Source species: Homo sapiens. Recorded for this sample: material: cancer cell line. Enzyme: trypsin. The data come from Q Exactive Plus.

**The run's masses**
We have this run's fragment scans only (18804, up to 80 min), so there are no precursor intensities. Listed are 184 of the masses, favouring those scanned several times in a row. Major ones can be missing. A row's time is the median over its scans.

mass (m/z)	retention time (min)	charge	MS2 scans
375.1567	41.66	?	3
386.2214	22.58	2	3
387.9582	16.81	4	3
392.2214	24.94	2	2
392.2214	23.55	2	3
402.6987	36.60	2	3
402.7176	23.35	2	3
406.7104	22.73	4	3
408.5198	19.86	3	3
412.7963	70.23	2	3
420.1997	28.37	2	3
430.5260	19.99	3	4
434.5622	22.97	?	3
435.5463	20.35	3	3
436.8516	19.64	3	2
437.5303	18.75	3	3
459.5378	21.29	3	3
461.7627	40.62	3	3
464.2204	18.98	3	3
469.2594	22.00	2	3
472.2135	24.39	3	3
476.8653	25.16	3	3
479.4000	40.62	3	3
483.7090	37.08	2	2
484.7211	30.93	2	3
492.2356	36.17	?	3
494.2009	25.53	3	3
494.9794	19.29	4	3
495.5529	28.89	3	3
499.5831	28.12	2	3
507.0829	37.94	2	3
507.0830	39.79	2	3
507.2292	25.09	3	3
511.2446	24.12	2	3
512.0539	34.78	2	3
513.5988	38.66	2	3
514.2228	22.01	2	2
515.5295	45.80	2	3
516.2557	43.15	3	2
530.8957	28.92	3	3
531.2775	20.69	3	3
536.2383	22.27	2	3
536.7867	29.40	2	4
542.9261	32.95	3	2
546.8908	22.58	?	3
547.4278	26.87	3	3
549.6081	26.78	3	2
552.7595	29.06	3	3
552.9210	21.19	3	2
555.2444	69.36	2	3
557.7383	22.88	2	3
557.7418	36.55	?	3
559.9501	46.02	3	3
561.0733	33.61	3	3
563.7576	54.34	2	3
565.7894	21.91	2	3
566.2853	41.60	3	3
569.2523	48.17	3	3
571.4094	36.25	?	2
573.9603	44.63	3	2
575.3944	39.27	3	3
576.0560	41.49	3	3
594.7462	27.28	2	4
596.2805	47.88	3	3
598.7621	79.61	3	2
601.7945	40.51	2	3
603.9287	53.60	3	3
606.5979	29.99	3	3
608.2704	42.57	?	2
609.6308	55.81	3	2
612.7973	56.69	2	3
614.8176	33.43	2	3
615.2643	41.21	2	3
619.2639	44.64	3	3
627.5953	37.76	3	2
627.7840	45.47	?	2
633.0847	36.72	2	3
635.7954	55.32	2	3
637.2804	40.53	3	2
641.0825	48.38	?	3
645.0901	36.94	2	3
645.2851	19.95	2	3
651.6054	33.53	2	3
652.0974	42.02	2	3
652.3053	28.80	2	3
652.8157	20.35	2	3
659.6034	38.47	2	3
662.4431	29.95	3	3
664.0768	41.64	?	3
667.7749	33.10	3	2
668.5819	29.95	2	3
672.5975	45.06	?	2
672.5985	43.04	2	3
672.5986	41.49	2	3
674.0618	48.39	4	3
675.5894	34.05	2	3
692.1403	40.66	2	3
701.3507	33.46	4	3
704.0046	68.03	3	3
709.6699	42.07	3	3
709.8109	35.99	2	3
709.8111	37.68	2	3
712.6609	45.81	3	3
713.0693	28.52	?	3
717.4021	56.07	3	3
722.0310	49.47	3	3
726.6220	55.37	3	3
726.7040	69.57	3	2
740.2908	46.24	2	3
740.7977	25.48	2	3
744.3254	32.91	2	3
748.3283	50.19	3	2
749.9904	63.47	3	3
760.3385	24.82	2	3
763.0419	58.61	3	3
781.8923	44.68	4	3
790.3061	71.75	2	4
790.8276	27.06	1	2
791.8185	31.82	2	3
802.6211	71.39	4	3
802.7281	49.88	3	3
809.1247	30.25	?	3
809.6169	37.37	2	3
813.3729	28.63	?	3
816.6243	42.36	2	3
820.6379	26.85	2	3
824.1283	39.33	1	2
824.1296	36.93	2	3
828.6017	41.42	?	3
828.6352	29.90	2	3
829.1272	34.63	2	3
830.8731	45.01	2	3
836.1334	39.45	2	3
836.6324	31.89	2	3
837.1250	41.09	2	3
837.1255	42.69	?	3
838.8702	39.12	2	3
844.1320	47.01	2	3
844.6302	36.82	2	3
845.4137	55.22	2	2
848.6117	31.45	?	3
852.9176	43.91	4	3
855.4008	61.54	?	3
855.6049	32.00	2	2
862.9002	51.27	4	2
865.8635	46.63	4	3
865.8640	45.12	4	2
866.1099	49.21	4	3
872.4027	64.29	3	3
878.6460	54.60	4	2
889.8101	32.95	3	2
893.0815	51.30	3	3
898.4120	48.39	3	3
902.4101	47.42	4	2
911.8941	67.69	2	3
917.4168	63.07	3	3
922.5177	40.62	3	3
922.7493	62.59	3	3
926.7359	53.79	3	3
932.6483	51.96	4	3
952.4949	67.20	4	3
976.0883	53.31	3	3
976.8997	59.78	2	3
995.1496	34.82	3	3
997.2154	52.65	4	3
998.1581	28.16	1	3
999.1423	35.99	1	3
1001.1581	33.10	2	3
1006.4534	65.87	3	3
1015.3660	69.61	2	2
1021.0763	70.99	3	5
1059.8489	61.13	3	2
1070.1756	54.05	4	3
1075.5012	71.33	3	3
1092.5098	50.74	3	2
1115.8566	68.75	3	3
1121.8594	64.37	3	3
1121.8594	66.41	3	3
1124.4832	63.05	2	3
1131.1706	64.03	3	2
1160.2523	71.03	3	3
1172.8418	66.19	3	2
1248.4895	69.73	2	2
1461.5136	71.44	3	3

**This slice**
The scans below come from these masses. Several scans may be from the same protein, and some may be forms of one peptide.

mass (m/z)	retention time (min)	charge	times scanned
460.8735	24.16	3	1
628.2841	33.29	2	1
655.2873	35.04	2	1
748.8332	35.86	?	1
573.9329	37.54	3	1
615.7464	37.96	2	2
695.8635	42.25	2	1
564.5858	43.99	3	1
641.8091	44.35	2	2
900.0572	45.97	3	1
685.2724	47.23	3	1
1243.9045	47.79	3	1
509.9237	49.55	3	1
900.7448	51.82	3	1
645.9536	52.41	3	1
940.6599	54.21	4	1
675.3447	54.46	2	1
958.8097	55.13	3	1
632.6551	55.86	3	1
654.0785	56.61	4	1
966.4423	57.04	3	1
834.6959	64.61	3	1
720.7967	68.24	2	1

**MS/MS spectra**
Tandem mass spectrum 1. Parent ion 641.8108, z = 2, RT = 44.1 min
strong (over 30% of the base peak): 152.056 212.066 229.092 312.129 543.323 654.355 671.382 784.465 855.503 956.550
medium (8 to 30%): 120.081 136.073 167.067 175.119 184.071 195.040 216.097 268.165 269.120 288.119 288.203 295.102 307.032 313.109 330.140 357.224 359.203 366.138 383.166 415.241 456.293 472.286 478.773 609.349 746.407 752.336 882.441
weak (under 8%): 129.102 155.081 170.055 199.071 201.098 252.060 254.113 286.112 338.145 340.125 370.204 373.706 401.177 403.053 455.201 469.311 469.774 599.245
Ion assignments: y1 175.119 | y2 288.203 | y3 455.201 | y7 882.441 | b2 229.092 | b3 330.140 | b4 401.177 | y3-H3PO4 357.224 | y4-H3PO4 456.293 | y5-H3PO4 543.323 | y6-H3PO4 671.382 | y6-NH3 752.336 | y7-H3PO4 784.465 | y8-H3PO4 855.503 | y9-H3PO4 956.550 | b2-NH3 212.066 | b3-H2O 312.129 | b4-H2O 383.166 | a2 201.098 | internal-NT 216.097
Top hit: NNTALQSVS[Phospho]LR (prob. 0.99)
Source protein: Rho guanine nucleotide exchange factor 2 (ARHGEF2, Q92974)

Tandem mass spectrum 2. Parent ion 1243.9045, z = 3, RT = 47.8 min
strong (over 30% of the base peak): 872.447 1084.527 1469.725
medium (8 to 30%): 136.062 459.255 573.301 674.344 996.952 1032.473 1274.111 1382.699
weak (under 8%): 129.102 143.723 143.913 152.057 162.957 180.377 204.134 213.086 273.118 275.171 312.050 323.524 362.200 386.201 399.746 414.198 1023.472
Ion assignments: y2 204.134 | y3 275.171 | y4 362.200 | y5 459.255 | y6 573.301 | y7 674.344 | y9 872.447 | y11 1084.527 | y14 1382.699 | y15 1469.725 | y1-H2O 129.102 | b18-H3PO4 2+ 996.952 | b19-H3PO4 2+ 1032.473 | internal-PD 213.086 | internal-SGQ 273.118 | internal-SGQL 386.201 | internal-PTTN 414.198
Top hit: KYTLENKEEGSLS[Phospho]DTEADAVSGQLPDPTTNPSAGK (prob. 0.30); else KYTLENKEEGS[Phospho]LSDTEADAVSGQLPDPTTNPSAGK (prob. 0.25); else KYT[Phospho]LENKEEGSLSDTEADAVSGQLPDPTTNPSAGK (prob. 0.20); else KYTLENKEEGSLSDT[Phospho]EADAVSGQLPDPTTNPSAGK (prob. 0.15)
The doubt is over which residue is modified.
Source protein: Leucine-rich repeat-containing protein 47 (LRRC47, Q8N1G4)

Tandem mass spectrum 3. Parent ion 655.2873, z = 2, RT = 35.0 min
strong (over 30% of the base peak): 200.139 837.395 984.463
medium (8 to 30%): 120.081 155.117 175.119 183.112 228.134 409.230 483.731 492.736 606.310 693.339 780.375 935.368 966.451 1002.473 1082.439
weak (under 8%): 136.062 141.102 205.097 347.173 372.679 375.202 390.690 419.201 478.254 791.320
Ion assignments: y1 175.119 | y3 409.230 | y6 791.320 | y8 935.368 | y9 1082.439 | b2 228.134 | b3 375.202 | y4-H3PO4 478.254 | y6-H3PO4 693.339 | y6-H3PO4 2+ 347.173 | y7-H3PO4 780.375 | y7-H3PO4 2+ 390.690 | y8-H3PO4 837.395 | y8-H3PO4 2+ 419.201 | y9-H3PO4 984.463 | y9-H3PO4 2+ 492.736 | a2 200.139 | internal-FG 205.097 | Imm-F 120.081
Top hit: NIFGSSQS[Phospho]PHR (prob. 0.98)
Source protein: Ras-related protein Rab-44 (RAB44, Q7Z6P3)

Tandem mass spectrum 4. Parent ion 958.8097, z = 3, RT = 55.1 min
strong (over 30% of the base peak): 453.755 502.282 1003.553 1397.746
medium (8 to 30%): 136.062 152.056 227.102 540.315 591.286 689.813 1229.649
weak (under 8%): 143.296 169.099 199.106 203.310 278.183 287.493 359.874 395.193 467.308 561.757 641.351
Ion assignments: y5 540.315 | y6 641.351 | y9 2+ 453.755 | y10 1003.553 | y10 2+ 502.282 | y12 1229.649 | y14 1397.746 | b11 2+ 689.813 | b4-H3PO4 467.308 | b10-H3PO4 2+ 591.286 | internal-PA 169.099 | internal-TP 199.106 | internal-PE 227.102 | internal-PAPE 395.193
Top hit: RKT[Phospho]VS[Phospho]FSAIEVVPAPEPPPATPPQAK (prob. 0.40); else RKT[Phospho]VSFS[Phospho]AIEVVPAPEPPPATPPQAK (prob. 0.30); else RKTVS[Phospho]FS[Phospho]AIEVVPAPEPPPATPPQAK (prob. 0.20)
The doubt is over which residue is modified.
Source protein: Histone-lysine N-methyltransferase SETD1A (SETD1A, O15047)

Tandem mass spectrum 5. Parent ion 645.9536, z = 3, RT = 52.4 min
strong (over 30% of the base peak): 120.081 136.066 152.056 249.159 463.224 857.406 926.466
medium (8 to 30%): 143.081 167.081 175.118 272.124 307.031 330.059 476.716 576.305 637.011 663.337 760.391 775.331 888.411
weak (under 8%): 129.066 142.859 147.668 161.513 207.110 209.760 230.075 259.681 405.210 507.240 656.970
Ion assignments: y1 175.118 | y5 463.224 | y6 576.305 | y7 663.337 | y8 760.391 | y10-H3PO4 926.466 | a2 249.159 | internal-DN 230.075 | Imm-F 120.081
Top hit: IYSFTDNAPS[Phospho]PSIGGSSR (prob. 0.90)
Source protein: Zinc finger protein 609 (ZNF609, O15014)

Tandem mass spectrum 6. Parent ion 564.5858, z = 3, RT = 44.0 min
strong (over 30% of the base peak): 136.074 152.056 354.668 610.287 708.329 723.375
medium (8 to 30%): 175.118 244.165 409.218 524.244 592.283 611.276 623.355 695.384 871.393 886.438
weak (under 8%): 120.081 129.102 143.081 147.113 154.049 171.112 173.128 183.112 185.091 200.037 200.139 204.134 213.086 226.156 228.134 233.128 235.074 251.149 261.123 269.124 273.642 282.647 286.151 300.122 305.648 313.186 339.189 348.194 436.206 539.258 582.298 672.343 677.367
Ion assignments: y1 175.118 | y3 409.218 | y4 524.244 | y5 611.276 | y6 708.329 | y6 2+ 354.668 | y7 871.393 | b2 286.151 | b2-NH3 269.124 | b5-H3PO4 539.258 | b6-H3PO4 610.287 | b6-H3PO4 2+ 305.648 | b7-H3PO4 723.375 | b8-H3PO4 886.438 | internal-PS 185.091 | internal-YP-CO 233.128 | internal-YP 261.123 | Imm-F 120.081 | Imm-Y 136.074
Top hit: ERPSS[Phospho]AIYPSDSFR (prob. 0.60); else ERPS[Phospho]SAIYPSDSFR (prob. 0.40)
The doubt is over which residue is modified.
Source protein: Rho guanine nucleotide exchange factor 2 (ARHGEF2, Q92974)

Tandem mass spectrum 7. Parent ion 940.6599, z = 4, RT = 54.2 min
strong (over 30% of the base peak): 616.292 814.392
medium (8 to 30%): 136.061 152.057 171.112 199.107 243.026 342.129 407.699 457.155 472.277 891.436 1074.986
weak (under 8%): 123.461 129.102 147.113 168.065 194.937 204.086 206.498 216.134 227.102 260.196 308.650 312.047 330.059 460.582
Ion assignments: y1 147.113 | y6 616.292 | y6 2+ 308.650 | y8 814.392 | y8 2+ 407.699 | b2 216.134 | y1-H2O 129.102 | b2-NH3 199.107 | b19-H3PO4 2+ 1074.986 | internal-PE 227.102 | internal-PED 342.129 | internal-PEDD 457.155
Top hit: SKPS[Phospho]S[Phospho]PVVSEKEFNLDDNIPEDDSGVPTPEDAGK (prob. 0.20); else SKPSS[Phospho]PVVS[Phospho]EKEFNLDDNIPEDDSGVPTPEDAGK (prob. 0.20); else SKPS[Phospho]SPVVS[Phospho]EKEFNLDDNIPEDDSGVPTPEDAGK (prob. 0.05); else SKPSS[Phospho]PVVSEKEFNLDDNIPEDDS[Phospho]GVPTPEDAGK (prob. 0.05)
The doubt is over which residue is modified.
Source protein: SAM and SH3 domain-containing protein 3 (SASH3, O75995), if the peptide is right

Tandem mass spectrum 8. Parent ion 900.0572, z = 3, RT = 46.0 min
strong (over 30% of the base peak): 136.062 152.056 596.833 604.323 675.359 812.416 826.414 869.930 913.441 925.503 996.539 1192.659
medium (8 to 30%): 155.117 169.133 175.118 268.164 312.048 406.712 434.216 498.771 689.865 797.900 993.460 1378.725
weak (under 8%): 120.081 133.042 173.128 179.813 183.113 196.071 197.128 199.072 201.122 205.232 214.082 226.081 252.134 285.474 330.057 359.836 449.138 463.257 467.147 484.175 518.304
Ion assignments: y1 175.118 | y3 434.216 | y5 604.323 | y6 675.359 | y7 812.416 | y7 2+ 406.712 | y8 925.503 | y8 2+ 463.257 | y9 996.539 | y9 2+ 498.771 | y11 1192.659 | y11 2+ 596.833 | y13 1378.725 | y13 2+ 689.865 | y15 2+ 797.900 | y16 2+ 826.414 | y17 2+ 869.930 | y18 2+ 913.441 | y19 2+ 993.460 | b2 201.122 | b2-H2O 183.113 | a2 173.128 | internal-PV-CO 169.133 | internal-PV 197.128 | internal-PVA 268.164 | internal-PVALH 518.304 | Imm-C(cam) 133.042
Top hit: LSS[Phospho]SGSNC[Carbamidomethyl]SSGSEGEPVALHAGIC[Carbamidomethyl]VR (prob. 0.35); else LSSS[Phospho]GSNC[Carbamidomethyl]SSGSEGEPVALHAGIC[Carbamidomethyl]VR (prob. 0.30); else LSSSGS[Phospho]NC[Carbamidomethyl]SSGSEGEPVALHAGIC[Carbamidomethyl]VR (prob. 0.15); else LS[Phospho]SSGSNC[Carbamidomethyl]SSGSEGEPVALHAGIC[Carbamidomethyl]VR (prob. 0.10)
The doubt is over which residue is modified.
Source protein: Ubiquitin carboxyl-terminal hydrolase 24 (USP24, Q9UPU5)

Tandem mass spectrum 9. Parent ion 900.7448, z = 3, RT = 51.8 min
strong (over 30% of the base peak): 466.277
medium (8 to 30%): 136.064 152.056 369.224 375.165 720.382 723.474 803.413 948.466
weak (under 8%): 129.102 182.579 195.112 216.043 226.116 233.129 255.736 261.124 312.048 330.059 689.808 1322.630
Ion assignments: y3 369.224 | y4 466.277 | y12 2+ 689.808 | b8 948.466 | b11 1322.630 | internal-PP 195.112 | internal-PY-CO 233.129 | internal-PY 261.124 | internal-PYN 375.165 | Imm-Y(ph) 216.043
Top hit: VKEEGYELPYNPATDDY[Phospho]AVPPPR (prob. 0.45); else VKEEGYELPYNPAT[Phospho]DDYAVPPPR (prob. 0.15)
The doubt is over which residue is modified.
Source protein: Docking protein 1 (DOK1, Q99704), if the peptide is right

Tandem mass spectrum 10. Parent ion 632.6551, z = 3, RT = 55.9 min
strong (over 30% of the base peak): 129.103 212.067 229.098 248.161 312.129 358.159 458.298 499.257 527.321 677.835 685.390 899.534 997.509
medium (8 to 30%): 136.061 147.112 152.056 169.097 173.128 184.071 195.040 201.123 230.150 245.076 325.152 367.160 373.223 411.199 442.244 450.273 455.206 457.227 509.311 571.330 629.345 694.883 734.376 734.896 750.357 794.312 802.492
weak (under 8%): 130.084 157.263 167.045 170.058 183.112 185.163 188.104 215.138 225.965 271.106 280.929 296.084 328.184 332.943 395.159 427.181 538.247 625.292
Ion assignments: y1 147.112 | y2 248.161 | y4 458.298 | y5 625.292 | y8 997.509 | y8 2+ 499.257 | y11 2+ 677.835 | y12 2+ 734.376 | y1-H2O 129.103 | y1-NH3 130.084 | y2-H2O 230.150 | y5-H3PO4 527.321 | y8-H3PO4 899.534 | y8-H3PO4 2+ 450.273 | y10-H3PO4 2+ 571.330 | y12-H3PO4 2+ 685.390 | b2-NH3 212.067 | b3-H2O 312.129 | b4-H2O 411.199 | internal-TV-CO 173.128 | internal-TV-H2O 183.112 | internal-TV 201.123 | internal-IT 215.138 | internal-DE 245.076 | internal-VID 328.184 | internal-IDE 358.159 | internal-PFK 373.223 | internal-VIDE 457.227 | internal-PFKS[Phospho]PI 750.357
Top hit: NNTVIDELPFKS[Phospho]PITK (prob. 0.99)
Source protein: GRB2-associated-binding protein 2 (GAB2, Q9UQC2)

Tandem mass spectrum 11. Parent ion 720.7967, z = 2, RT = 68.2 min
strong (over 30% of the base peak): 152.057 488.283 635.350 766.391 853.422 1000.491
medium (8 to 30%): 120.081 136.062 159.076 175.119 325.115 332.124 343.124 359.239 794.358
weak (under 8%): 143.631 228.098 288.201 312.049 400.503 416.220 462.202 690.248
Ion assignments: y1 175.119 | y2 288.201 | y3 359.239 | y4 488.283 | y5 635.350 | y6 766.391 | y7 853.422 | y8 1000.491 | b2 159.076 | b3-H3PO4 228.098 | b4-H3PO4 343.124 | Imm-F 120.081
Top hit: TGS[Phospho]DFSMFEALR (prob. 0.95); else T[Phospho]GSDFSMFEALR (prob. 0.05)
The doubt is over which residue is modified.
Source protein: Pericentriolar material 1 protein (PCM1, Q15154)

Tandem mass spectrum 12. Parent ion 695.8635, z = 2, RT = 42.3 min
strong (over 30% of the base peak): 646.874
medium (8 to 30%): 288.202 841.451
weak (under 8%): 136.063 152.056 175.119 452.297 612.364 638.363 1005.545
Ion assignments: y1 175.119 | y2 288.202 | y8 841.451 | y11 2+ 612.364 | b4-H3PO4 452.297 | b10-H3PO4 1005.545 | precursor-H3PO4 2+ 646.874
Top hit: S[Phospho]LLRPGQAAELR (prob. 0.90)
Source protein: Dedicator of cytokinesis protein 10 (DOCK10, Q96BY6)

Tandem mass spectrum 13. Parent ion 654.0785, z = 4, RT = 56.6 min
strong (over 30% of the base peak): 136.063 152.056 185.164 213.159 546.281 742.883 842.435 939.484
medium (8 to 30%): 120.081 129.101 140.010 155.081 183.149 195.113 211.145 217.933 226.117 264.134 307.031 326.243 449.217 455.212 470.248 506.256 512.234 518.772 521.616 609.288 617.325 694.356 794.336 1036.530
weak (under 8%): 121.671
Ion assignments: y6 546.281 | y7 617.325 | y9 842.435 | y10 939.484 | y10 2+ 470.248 | y11 1036.530 | y11 2+ 518.772 | b2 213.159 | b3 326.243 | y1-H2O 129.101 | y15-H3PO4 2+ 694.356 | y16-H3PO4 2+ 742.883 | a2 185.164 | internal-GP 155.081 | internal-IP-CO 183.149 | internal-PP 195.113 | internal-IP 211.145 | internal-PQ 226.117 | internal-PLED 455.212 | internal-PLEDG 512.234 | internal-PLEDGP 609.288
Top hit: VLIPLEDGPPPPANS[Phospho]PPPQAPAGSSK (prob. 0.90)
Source protein: Ras-related protein Rab-44 (RAB44, Q7Z6P3)

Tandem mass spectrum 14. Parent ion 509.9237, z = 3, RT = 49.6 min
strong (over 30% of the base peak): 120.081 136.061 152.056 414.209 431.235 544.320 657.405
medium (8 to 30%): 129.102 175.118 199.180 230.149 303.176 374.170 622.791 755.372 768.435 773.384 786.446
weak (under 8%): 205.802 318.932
Ion assignments: y1 175.118 | y2 303.176 | y3 431.235 | y4 544.320 | y5 657.405 | y6 786.446 | b2 230.149 | y3-NH3 414.209 | y6-H2O 768.435 | b7-H3PO4 773.384 | internal-PFE 374.170 | Imm-F 120.081
Top hit: TKST[Phospho]PFELIQQR (prob. 0.65); else TKS[Phospho]TPFELIQQR (prob. 0.30)
The doubt is over which residue is modified.
Source protein: Tyrosine-protein phosphatase non-receptor type 22 (PTPN22, Q9Y2R2)

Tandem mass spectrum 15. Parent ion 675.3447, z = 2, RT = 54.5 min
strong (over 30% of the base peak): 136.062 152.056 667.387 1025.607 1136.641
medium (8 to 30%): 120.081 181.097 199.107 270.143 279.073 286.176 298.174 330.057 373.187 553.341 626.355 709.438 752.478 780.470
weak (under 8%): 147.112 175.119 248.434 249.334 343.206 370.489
Ion assignments: b3 343.206 | b5 553.341 | b6 667.387 | b7 780.470 | y2-H3PO4 199.107 | y2-H2O 279.073 | y3-H3PO4 298.174 | b11-H3PO4 1136.641 | a7 752.478 | precursor-H3PO4 2+ 626.355
Top hit: RVSPLNLSSVT[Phospho]P (prob. 0.95)
Source protein: Cell division cycle protein 23 homolog (CDC23, Q9UJX2)

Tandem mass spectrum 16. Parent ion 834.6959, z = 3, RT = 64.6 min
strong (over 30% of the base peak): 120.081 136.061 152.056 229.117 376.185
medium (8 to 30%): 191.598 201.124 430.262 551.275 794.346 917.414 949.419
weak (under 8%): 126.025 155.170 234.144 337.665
Ion assignments: y2 234.144 | y4 430.262 | b2 229.117 | b3 376.185 | a2 201.124 | Imm-F 120.081
Top hit: LDFLPEM[Oxidation]MVDHC[Carbamidomethyl]SLNSS[Phospho]PVSK (prob. 0.35); else LDFLPEM[Oxidation]MVDHC[Carbamidomethyl]SLNS[Phospho]SPVSK (prob. 0.10); else LDFLPEMM[Oxidation]VDHC[Carbamidomethyl]S[Phospho]LNSSPVSK (prob. 0.05); else LDFLPEM[Oxidation]MVDHC[Carbamidomethyl]S[Phospho]LNSSPVSK (prob. 0.05)
The doubt is over which residue is modified.
Source protein: Isoform 4 of CUGBP Elav-like family member 1 (CELF1, Q92879-4), if the peptide is right

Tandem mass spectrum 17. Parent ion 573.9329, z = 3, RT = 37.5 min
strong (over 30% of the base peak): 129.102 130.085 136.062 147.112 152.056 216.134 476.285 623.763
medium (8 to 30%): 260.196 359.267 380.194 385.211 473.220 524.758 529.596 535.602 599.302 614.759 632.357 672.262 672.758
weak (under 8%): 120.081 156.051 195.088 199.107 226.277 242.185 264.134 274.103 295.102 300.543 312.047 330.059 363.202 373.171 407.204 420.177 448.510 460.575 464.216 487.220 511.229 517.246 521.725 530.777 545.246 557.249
Ion assignments: y1 147.112 | y2 260.196 | y3 359.267 | y6 632.357 | y7 2+ 385.211 | y10 2+ 530.777 | y11 2+ 599.302 | b11 2+ 623.763 | y1-H2O 129.102 | y1-NH3 130.085 | y2-H2O 242.185 | b11-H2O 2+ 614.759 | b12-H2O 2+ 672.262 | b12-NH3 2+ 672.758 | internal-SAD 274.103 | internal-SADV 373.171 | Imm-F 120.081
Top hit: QNS[Phospho]LHGSFHSADVLK (prob. 0.98)
Source protein: BMP-2-inducible protein kinase (BMP2K, Q9NSY1)

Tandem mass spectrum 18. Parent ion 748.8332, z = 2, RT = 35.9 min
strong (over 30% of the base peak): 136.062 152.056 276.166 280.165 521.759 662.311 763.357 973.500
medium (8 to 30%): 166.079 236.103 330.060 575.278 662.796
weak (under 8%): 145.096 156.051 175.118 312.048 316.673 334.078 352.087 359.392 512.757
Ion assignments: y1 175.118 | y2 276.166 | y5 575.278 | y6 662.311 | y7 763.357 | y9 973.500 | y12 2+ 662.796 | y10-H3PO4 2+ 521.759 | a2 145.096
Top hit: TAPSS[Phospho]PLTSPSDTR (prob. 0.90); else TAPS[Phospho]SPLTSPSDTR (prob. 0.05)
The doubt is over which residue is modified.
Source protein: Testis-expressed protein 2 (TEX2, Q8IWB9)

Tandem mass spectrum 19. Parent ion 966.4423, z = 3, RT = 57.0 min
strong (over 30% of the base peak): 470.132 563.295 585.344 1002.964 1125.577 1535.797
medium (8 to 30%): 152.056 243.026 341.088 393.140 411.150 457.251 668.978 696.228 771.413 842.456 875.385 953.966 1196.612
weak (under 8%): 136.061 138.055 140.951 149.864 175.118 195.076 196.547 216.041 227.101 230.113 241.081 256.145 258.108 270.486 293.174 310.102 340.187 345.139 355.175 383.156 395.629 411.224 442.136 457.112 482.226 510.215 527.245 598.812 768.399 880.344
Ion assignments: y1 175.118 | y4 457.251 | y5 585.344 | y5 2+ 293.174 | y7 771.413 | y8 842.456 | y10 1125.577 | y10 2+ 563.295 | y11 1196.612 | y11 2+ 598.812 | y14 1535.797 | y14 2+ 768.399 | y17 2+ 1002.964 | b2 258.108 | b3 345.139 | b2-NH3 241.081 | b5-H2O 527.245 | b8-H2O 875.385 | a2 230.113 | internal-EP 227.101 | internal-PEL 340.187 | internal-PY[Phospho] 341.088 | internal-APW 355.175 | internal-PELA 411.224 | internal-PY[Phospho]E 470.132 | internal-PY[Phospho]EPE 696.228 | Imm-Y(ph) 216.041
Top hit: QESTVSFNPY[Phospho]EPELAPWAADKGPQR (prob. 0.80)
Source protein: Tyrosine-protein kinase SYK (SYK, P43405), if the peptide is right

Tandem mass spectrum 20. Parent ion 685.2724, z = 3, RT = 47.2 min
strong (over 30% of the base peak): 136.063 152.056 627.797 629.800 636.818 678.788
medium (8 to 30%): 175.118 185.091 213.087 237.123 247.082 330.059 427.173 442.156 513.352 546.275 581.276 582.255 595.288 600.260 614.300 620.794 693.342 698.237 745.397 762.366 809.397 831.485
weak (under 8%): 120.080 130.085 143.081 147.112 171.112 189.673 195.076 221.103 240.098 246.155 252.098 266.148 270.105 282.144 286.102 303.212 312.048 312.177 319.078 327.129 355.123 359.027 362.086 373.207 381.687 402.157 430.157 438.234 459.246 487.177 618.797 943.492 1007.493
Ion assignments: y1 175.118 | y2 312.177 | y3 459.246 | y4 546.275 | y5 693.342 | y11 2+ 678.788 | b2 171.112 | b7 698.237 | y6-H3PO4 762.366 | y6-H3PO4 2+ 381.687 | y10-H3PO4 2+ 581.276 | y11-H3PO4 2+ 629.800 | b7-H3PO4 600.260 | internal-PPS 282.144 | Imm-F 120.080
Top hit: LGGS[Phospho]TSDPPSSQS[Phospho]FSFHR (prob. 0.45); else LGGST[Phospho]SDPPSSQS[Phospho]FSFHR (prob. 0.30); else LGGSTS[Phospho]DPPSSQS[Phospho]FSFHR (prob. 0.20)
The doubt is over which residue is modified.
Source protein: Beta-1-syntrophin (SNTB1, Q13884)

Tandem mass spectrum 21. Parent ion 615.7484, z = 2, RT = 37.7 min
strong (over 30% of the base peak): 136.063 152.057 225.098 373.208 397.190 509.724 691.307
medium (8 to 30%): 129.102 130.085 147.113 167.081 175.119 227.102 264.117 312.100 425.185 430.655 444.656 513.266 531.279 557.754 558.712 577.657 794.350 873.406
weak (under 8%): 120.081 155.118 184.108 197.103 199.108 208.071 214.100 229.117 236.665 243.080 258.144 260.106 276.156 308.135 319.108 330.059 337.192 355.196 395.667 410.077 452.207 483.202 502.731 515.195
Ion assignments: y1 147.113 | y2 276.156 | y3 373.208 | y5 531.279 | y6 691.307 | b2 260.106 | y1-H2O 129.102 | y1-NH3 130.085 | y2-H2O 258.144 | y3-H2O 355.196 | y5-H2O 513.266 | y8-H3PO4 873.406 | y9-H3PO4 2+ 502.731 | b2-NH3 243.080 | b3-NH3 410.077 | internal-C[Carbamidomethyl]GT 319.108
Top hit: QMS[Phospho]LC[Carbamidomethyl]GTPEK (prob. 0.99)
Source protein: Ubiquitin carboxyl-terminal hydrolase 24 (USP24, Q9UPU5)

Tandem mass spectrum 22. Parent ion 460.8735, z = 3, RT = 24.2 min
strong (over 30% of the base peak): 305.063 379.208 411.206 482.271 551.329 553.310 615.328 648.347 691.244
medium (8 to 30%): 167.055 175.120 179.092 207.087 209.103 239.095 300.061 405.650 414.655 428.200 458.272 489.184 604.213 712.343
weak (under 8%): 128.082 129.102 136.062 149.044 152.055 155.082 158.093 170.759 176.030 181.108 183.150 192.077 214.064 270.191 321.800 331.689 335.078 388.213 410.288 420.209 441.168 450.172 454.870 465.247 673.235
Ion assignments: y1 175.120 | y3 489.184 | y4 604.213 | y5 691.244 | y6 2+ 414.655 | y7 2+ 450.172 | b2 270.191 | b4 482.271 | b5 553.310 | y1-NH3 158.093 | y5-H2O 673.235 | y6-H2O 2+ 405.650 | y7-H2O 2+ 441.168 | b4-NH3 465.247 | precursor-H2O 3+ 454.870 | internal-AH-CO 181.108 | internal-AH 209.103
Top hit: RLPDAHSDY[Phospho]AR (prob. 0.99)
Source protein: RNA-binding protein 14 (RBM14, Q96PK6)

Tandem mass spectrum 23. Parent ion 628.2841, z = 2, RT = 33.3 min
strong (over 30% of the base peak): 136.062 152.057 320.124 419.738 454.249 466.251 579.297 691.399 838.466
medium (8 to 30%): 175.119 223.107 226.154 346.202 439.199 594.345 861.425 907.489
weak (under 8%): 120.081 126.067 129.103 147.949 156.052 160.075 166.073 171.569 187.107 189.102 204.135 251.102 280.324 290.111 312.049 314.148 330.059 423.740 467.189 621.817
Ion assignments: y1 175.119 | y4 466.251 | y5 594.345 | y6 691.399 | y6 2+ 346.202 | y7 838.466 | y7 2+ 419.738 | b2 251.102 | y8-H3PO4 907.489 | y8-H3PO4 2+ 454.249 | b3-H3PO4 320.124 | b4-H3PO4 467.189 | a2 223.107 | precursor-H3PO4 2+ 579.297 | internal-PK 226.154 | Imm-F 120.081
Top hit: SYS[Phospho]FPKPGHR (prob. 0.99)
Source protein: Tyrosine-protein kinase SYK (SYK, P43405)

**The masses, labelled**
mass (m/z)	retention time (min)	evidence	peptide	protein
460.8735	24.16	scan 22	RLPDAHSDY[Phospho]AR	RBM14
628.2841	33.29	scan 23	SYS[Phospho]FPKPGHR	SYK
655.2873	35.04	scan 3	NIFGSSQS[Phospho]PHR	RAB44
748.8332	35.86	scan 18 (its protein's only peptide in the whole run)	TAPSS[Phospho]PLTSPSDTR (site uncertain)	TEX2 (rests on one peptide)
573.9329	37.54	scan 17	QNS[Phospho]LHGSFHSADVLK	BMP2K
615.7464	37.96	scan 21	QMS[Phospho]LC[Carbamidomethyl]GTPEK	USP24
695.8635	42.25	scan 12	S[Phospho]LLRPGQAAELR	DOCK10
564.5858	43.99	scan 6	ERPSS[Phospho]AIYPSDSFR (site uncertain)	ARHGEF2
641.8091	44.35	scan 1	NNTALQSVS[Phospho]LR	ARHGEF2
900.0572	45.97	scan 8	LSS[Phospho]SGSNC[Carbamidomethyl]SSGSEGEPVALHAGIC[Carbamidomethyl]VR (site uncertain)	USP24
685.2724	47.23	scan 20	LGGS[Phospho]TSDPPSSQS[Phospho]FSFHR (site uncertain)	SNTB1
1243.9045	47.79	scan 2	KYTLENKEEGSLS[Phospho]DTEADAVSGQLPDPTTNPSAGK (site uncertain)	LRRC47
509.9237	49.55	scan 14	TKST[Phospho]PFELIQQR (site uncertain)	PTPN22
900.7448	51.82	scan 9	VKEEGYELPYNPATDDY[Phospho]AVPPPR (only a guess)	DOK1, if the peptide is right
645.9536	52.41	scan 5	IYSFTDNAPS[Phospho]PSIGGSSR	ZNF609
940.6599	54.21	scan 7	SKPS[Phospho]S[Phospho]PVVSEKEFNLDDNIPEDDSGVPTPEDAGK (only a guess)	SASH3, if the peptide is right
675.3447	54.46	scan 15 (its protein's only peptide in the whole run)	RVSPLNLSSVT[Phospho]P	CDC23 (rests on one peptide)
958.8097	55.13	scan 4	RKT[Phospho]VS[Phospho]FSAIEVVPAPEPPPATPPQAK (site uncertain)	SETD1A
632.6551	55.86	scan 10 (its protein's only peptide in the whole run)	NNTVIDELPFKS[Phospho]PITK	GAB2 (rests on one peptide)
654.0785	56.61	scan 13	VLIPLEDGPPPPANS[Phospho]PPPQAPAGSSK	RAB44
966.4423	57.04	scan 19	QESTVSFNPY[Phospho]EPELAPWAADKGPQR (uncertain)	SYK, if the peptide is right
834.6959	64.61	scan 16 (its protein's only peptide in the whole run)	LDFLPEM[Oxidation]MVDHC[Carbamidomethyl]SLNSS[Phospho]PVSK (only a guess)	CELF1, if the peptide is right (rests on one peptide)
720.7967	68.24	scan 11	TGS[Phospho]DFSMFEALR (site uncertain)	PCM1

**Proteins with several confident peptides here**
- Scans 1 and 6: 2 peptides of Rho guanine nucleotide exchange factor 2 (ARHGEF2, Q92974). These scans cover residues 101-111 and 118-131 of its 986 residues.
- Scans 3 and 13: 2 peptides of Ras-related protein Rab-44 (RAB44, Q7Z6P3). These scans cover residues 108-118 and 495-520 of its 1021 residues.
- Scans 8 and 21: 2 peptides of Ubiquitin carboxyl-terminal hydrolase 24 (USP24, Q9UPU5). These scans cover residues 1283-1292 and 1370-1395 of its 2620 residues.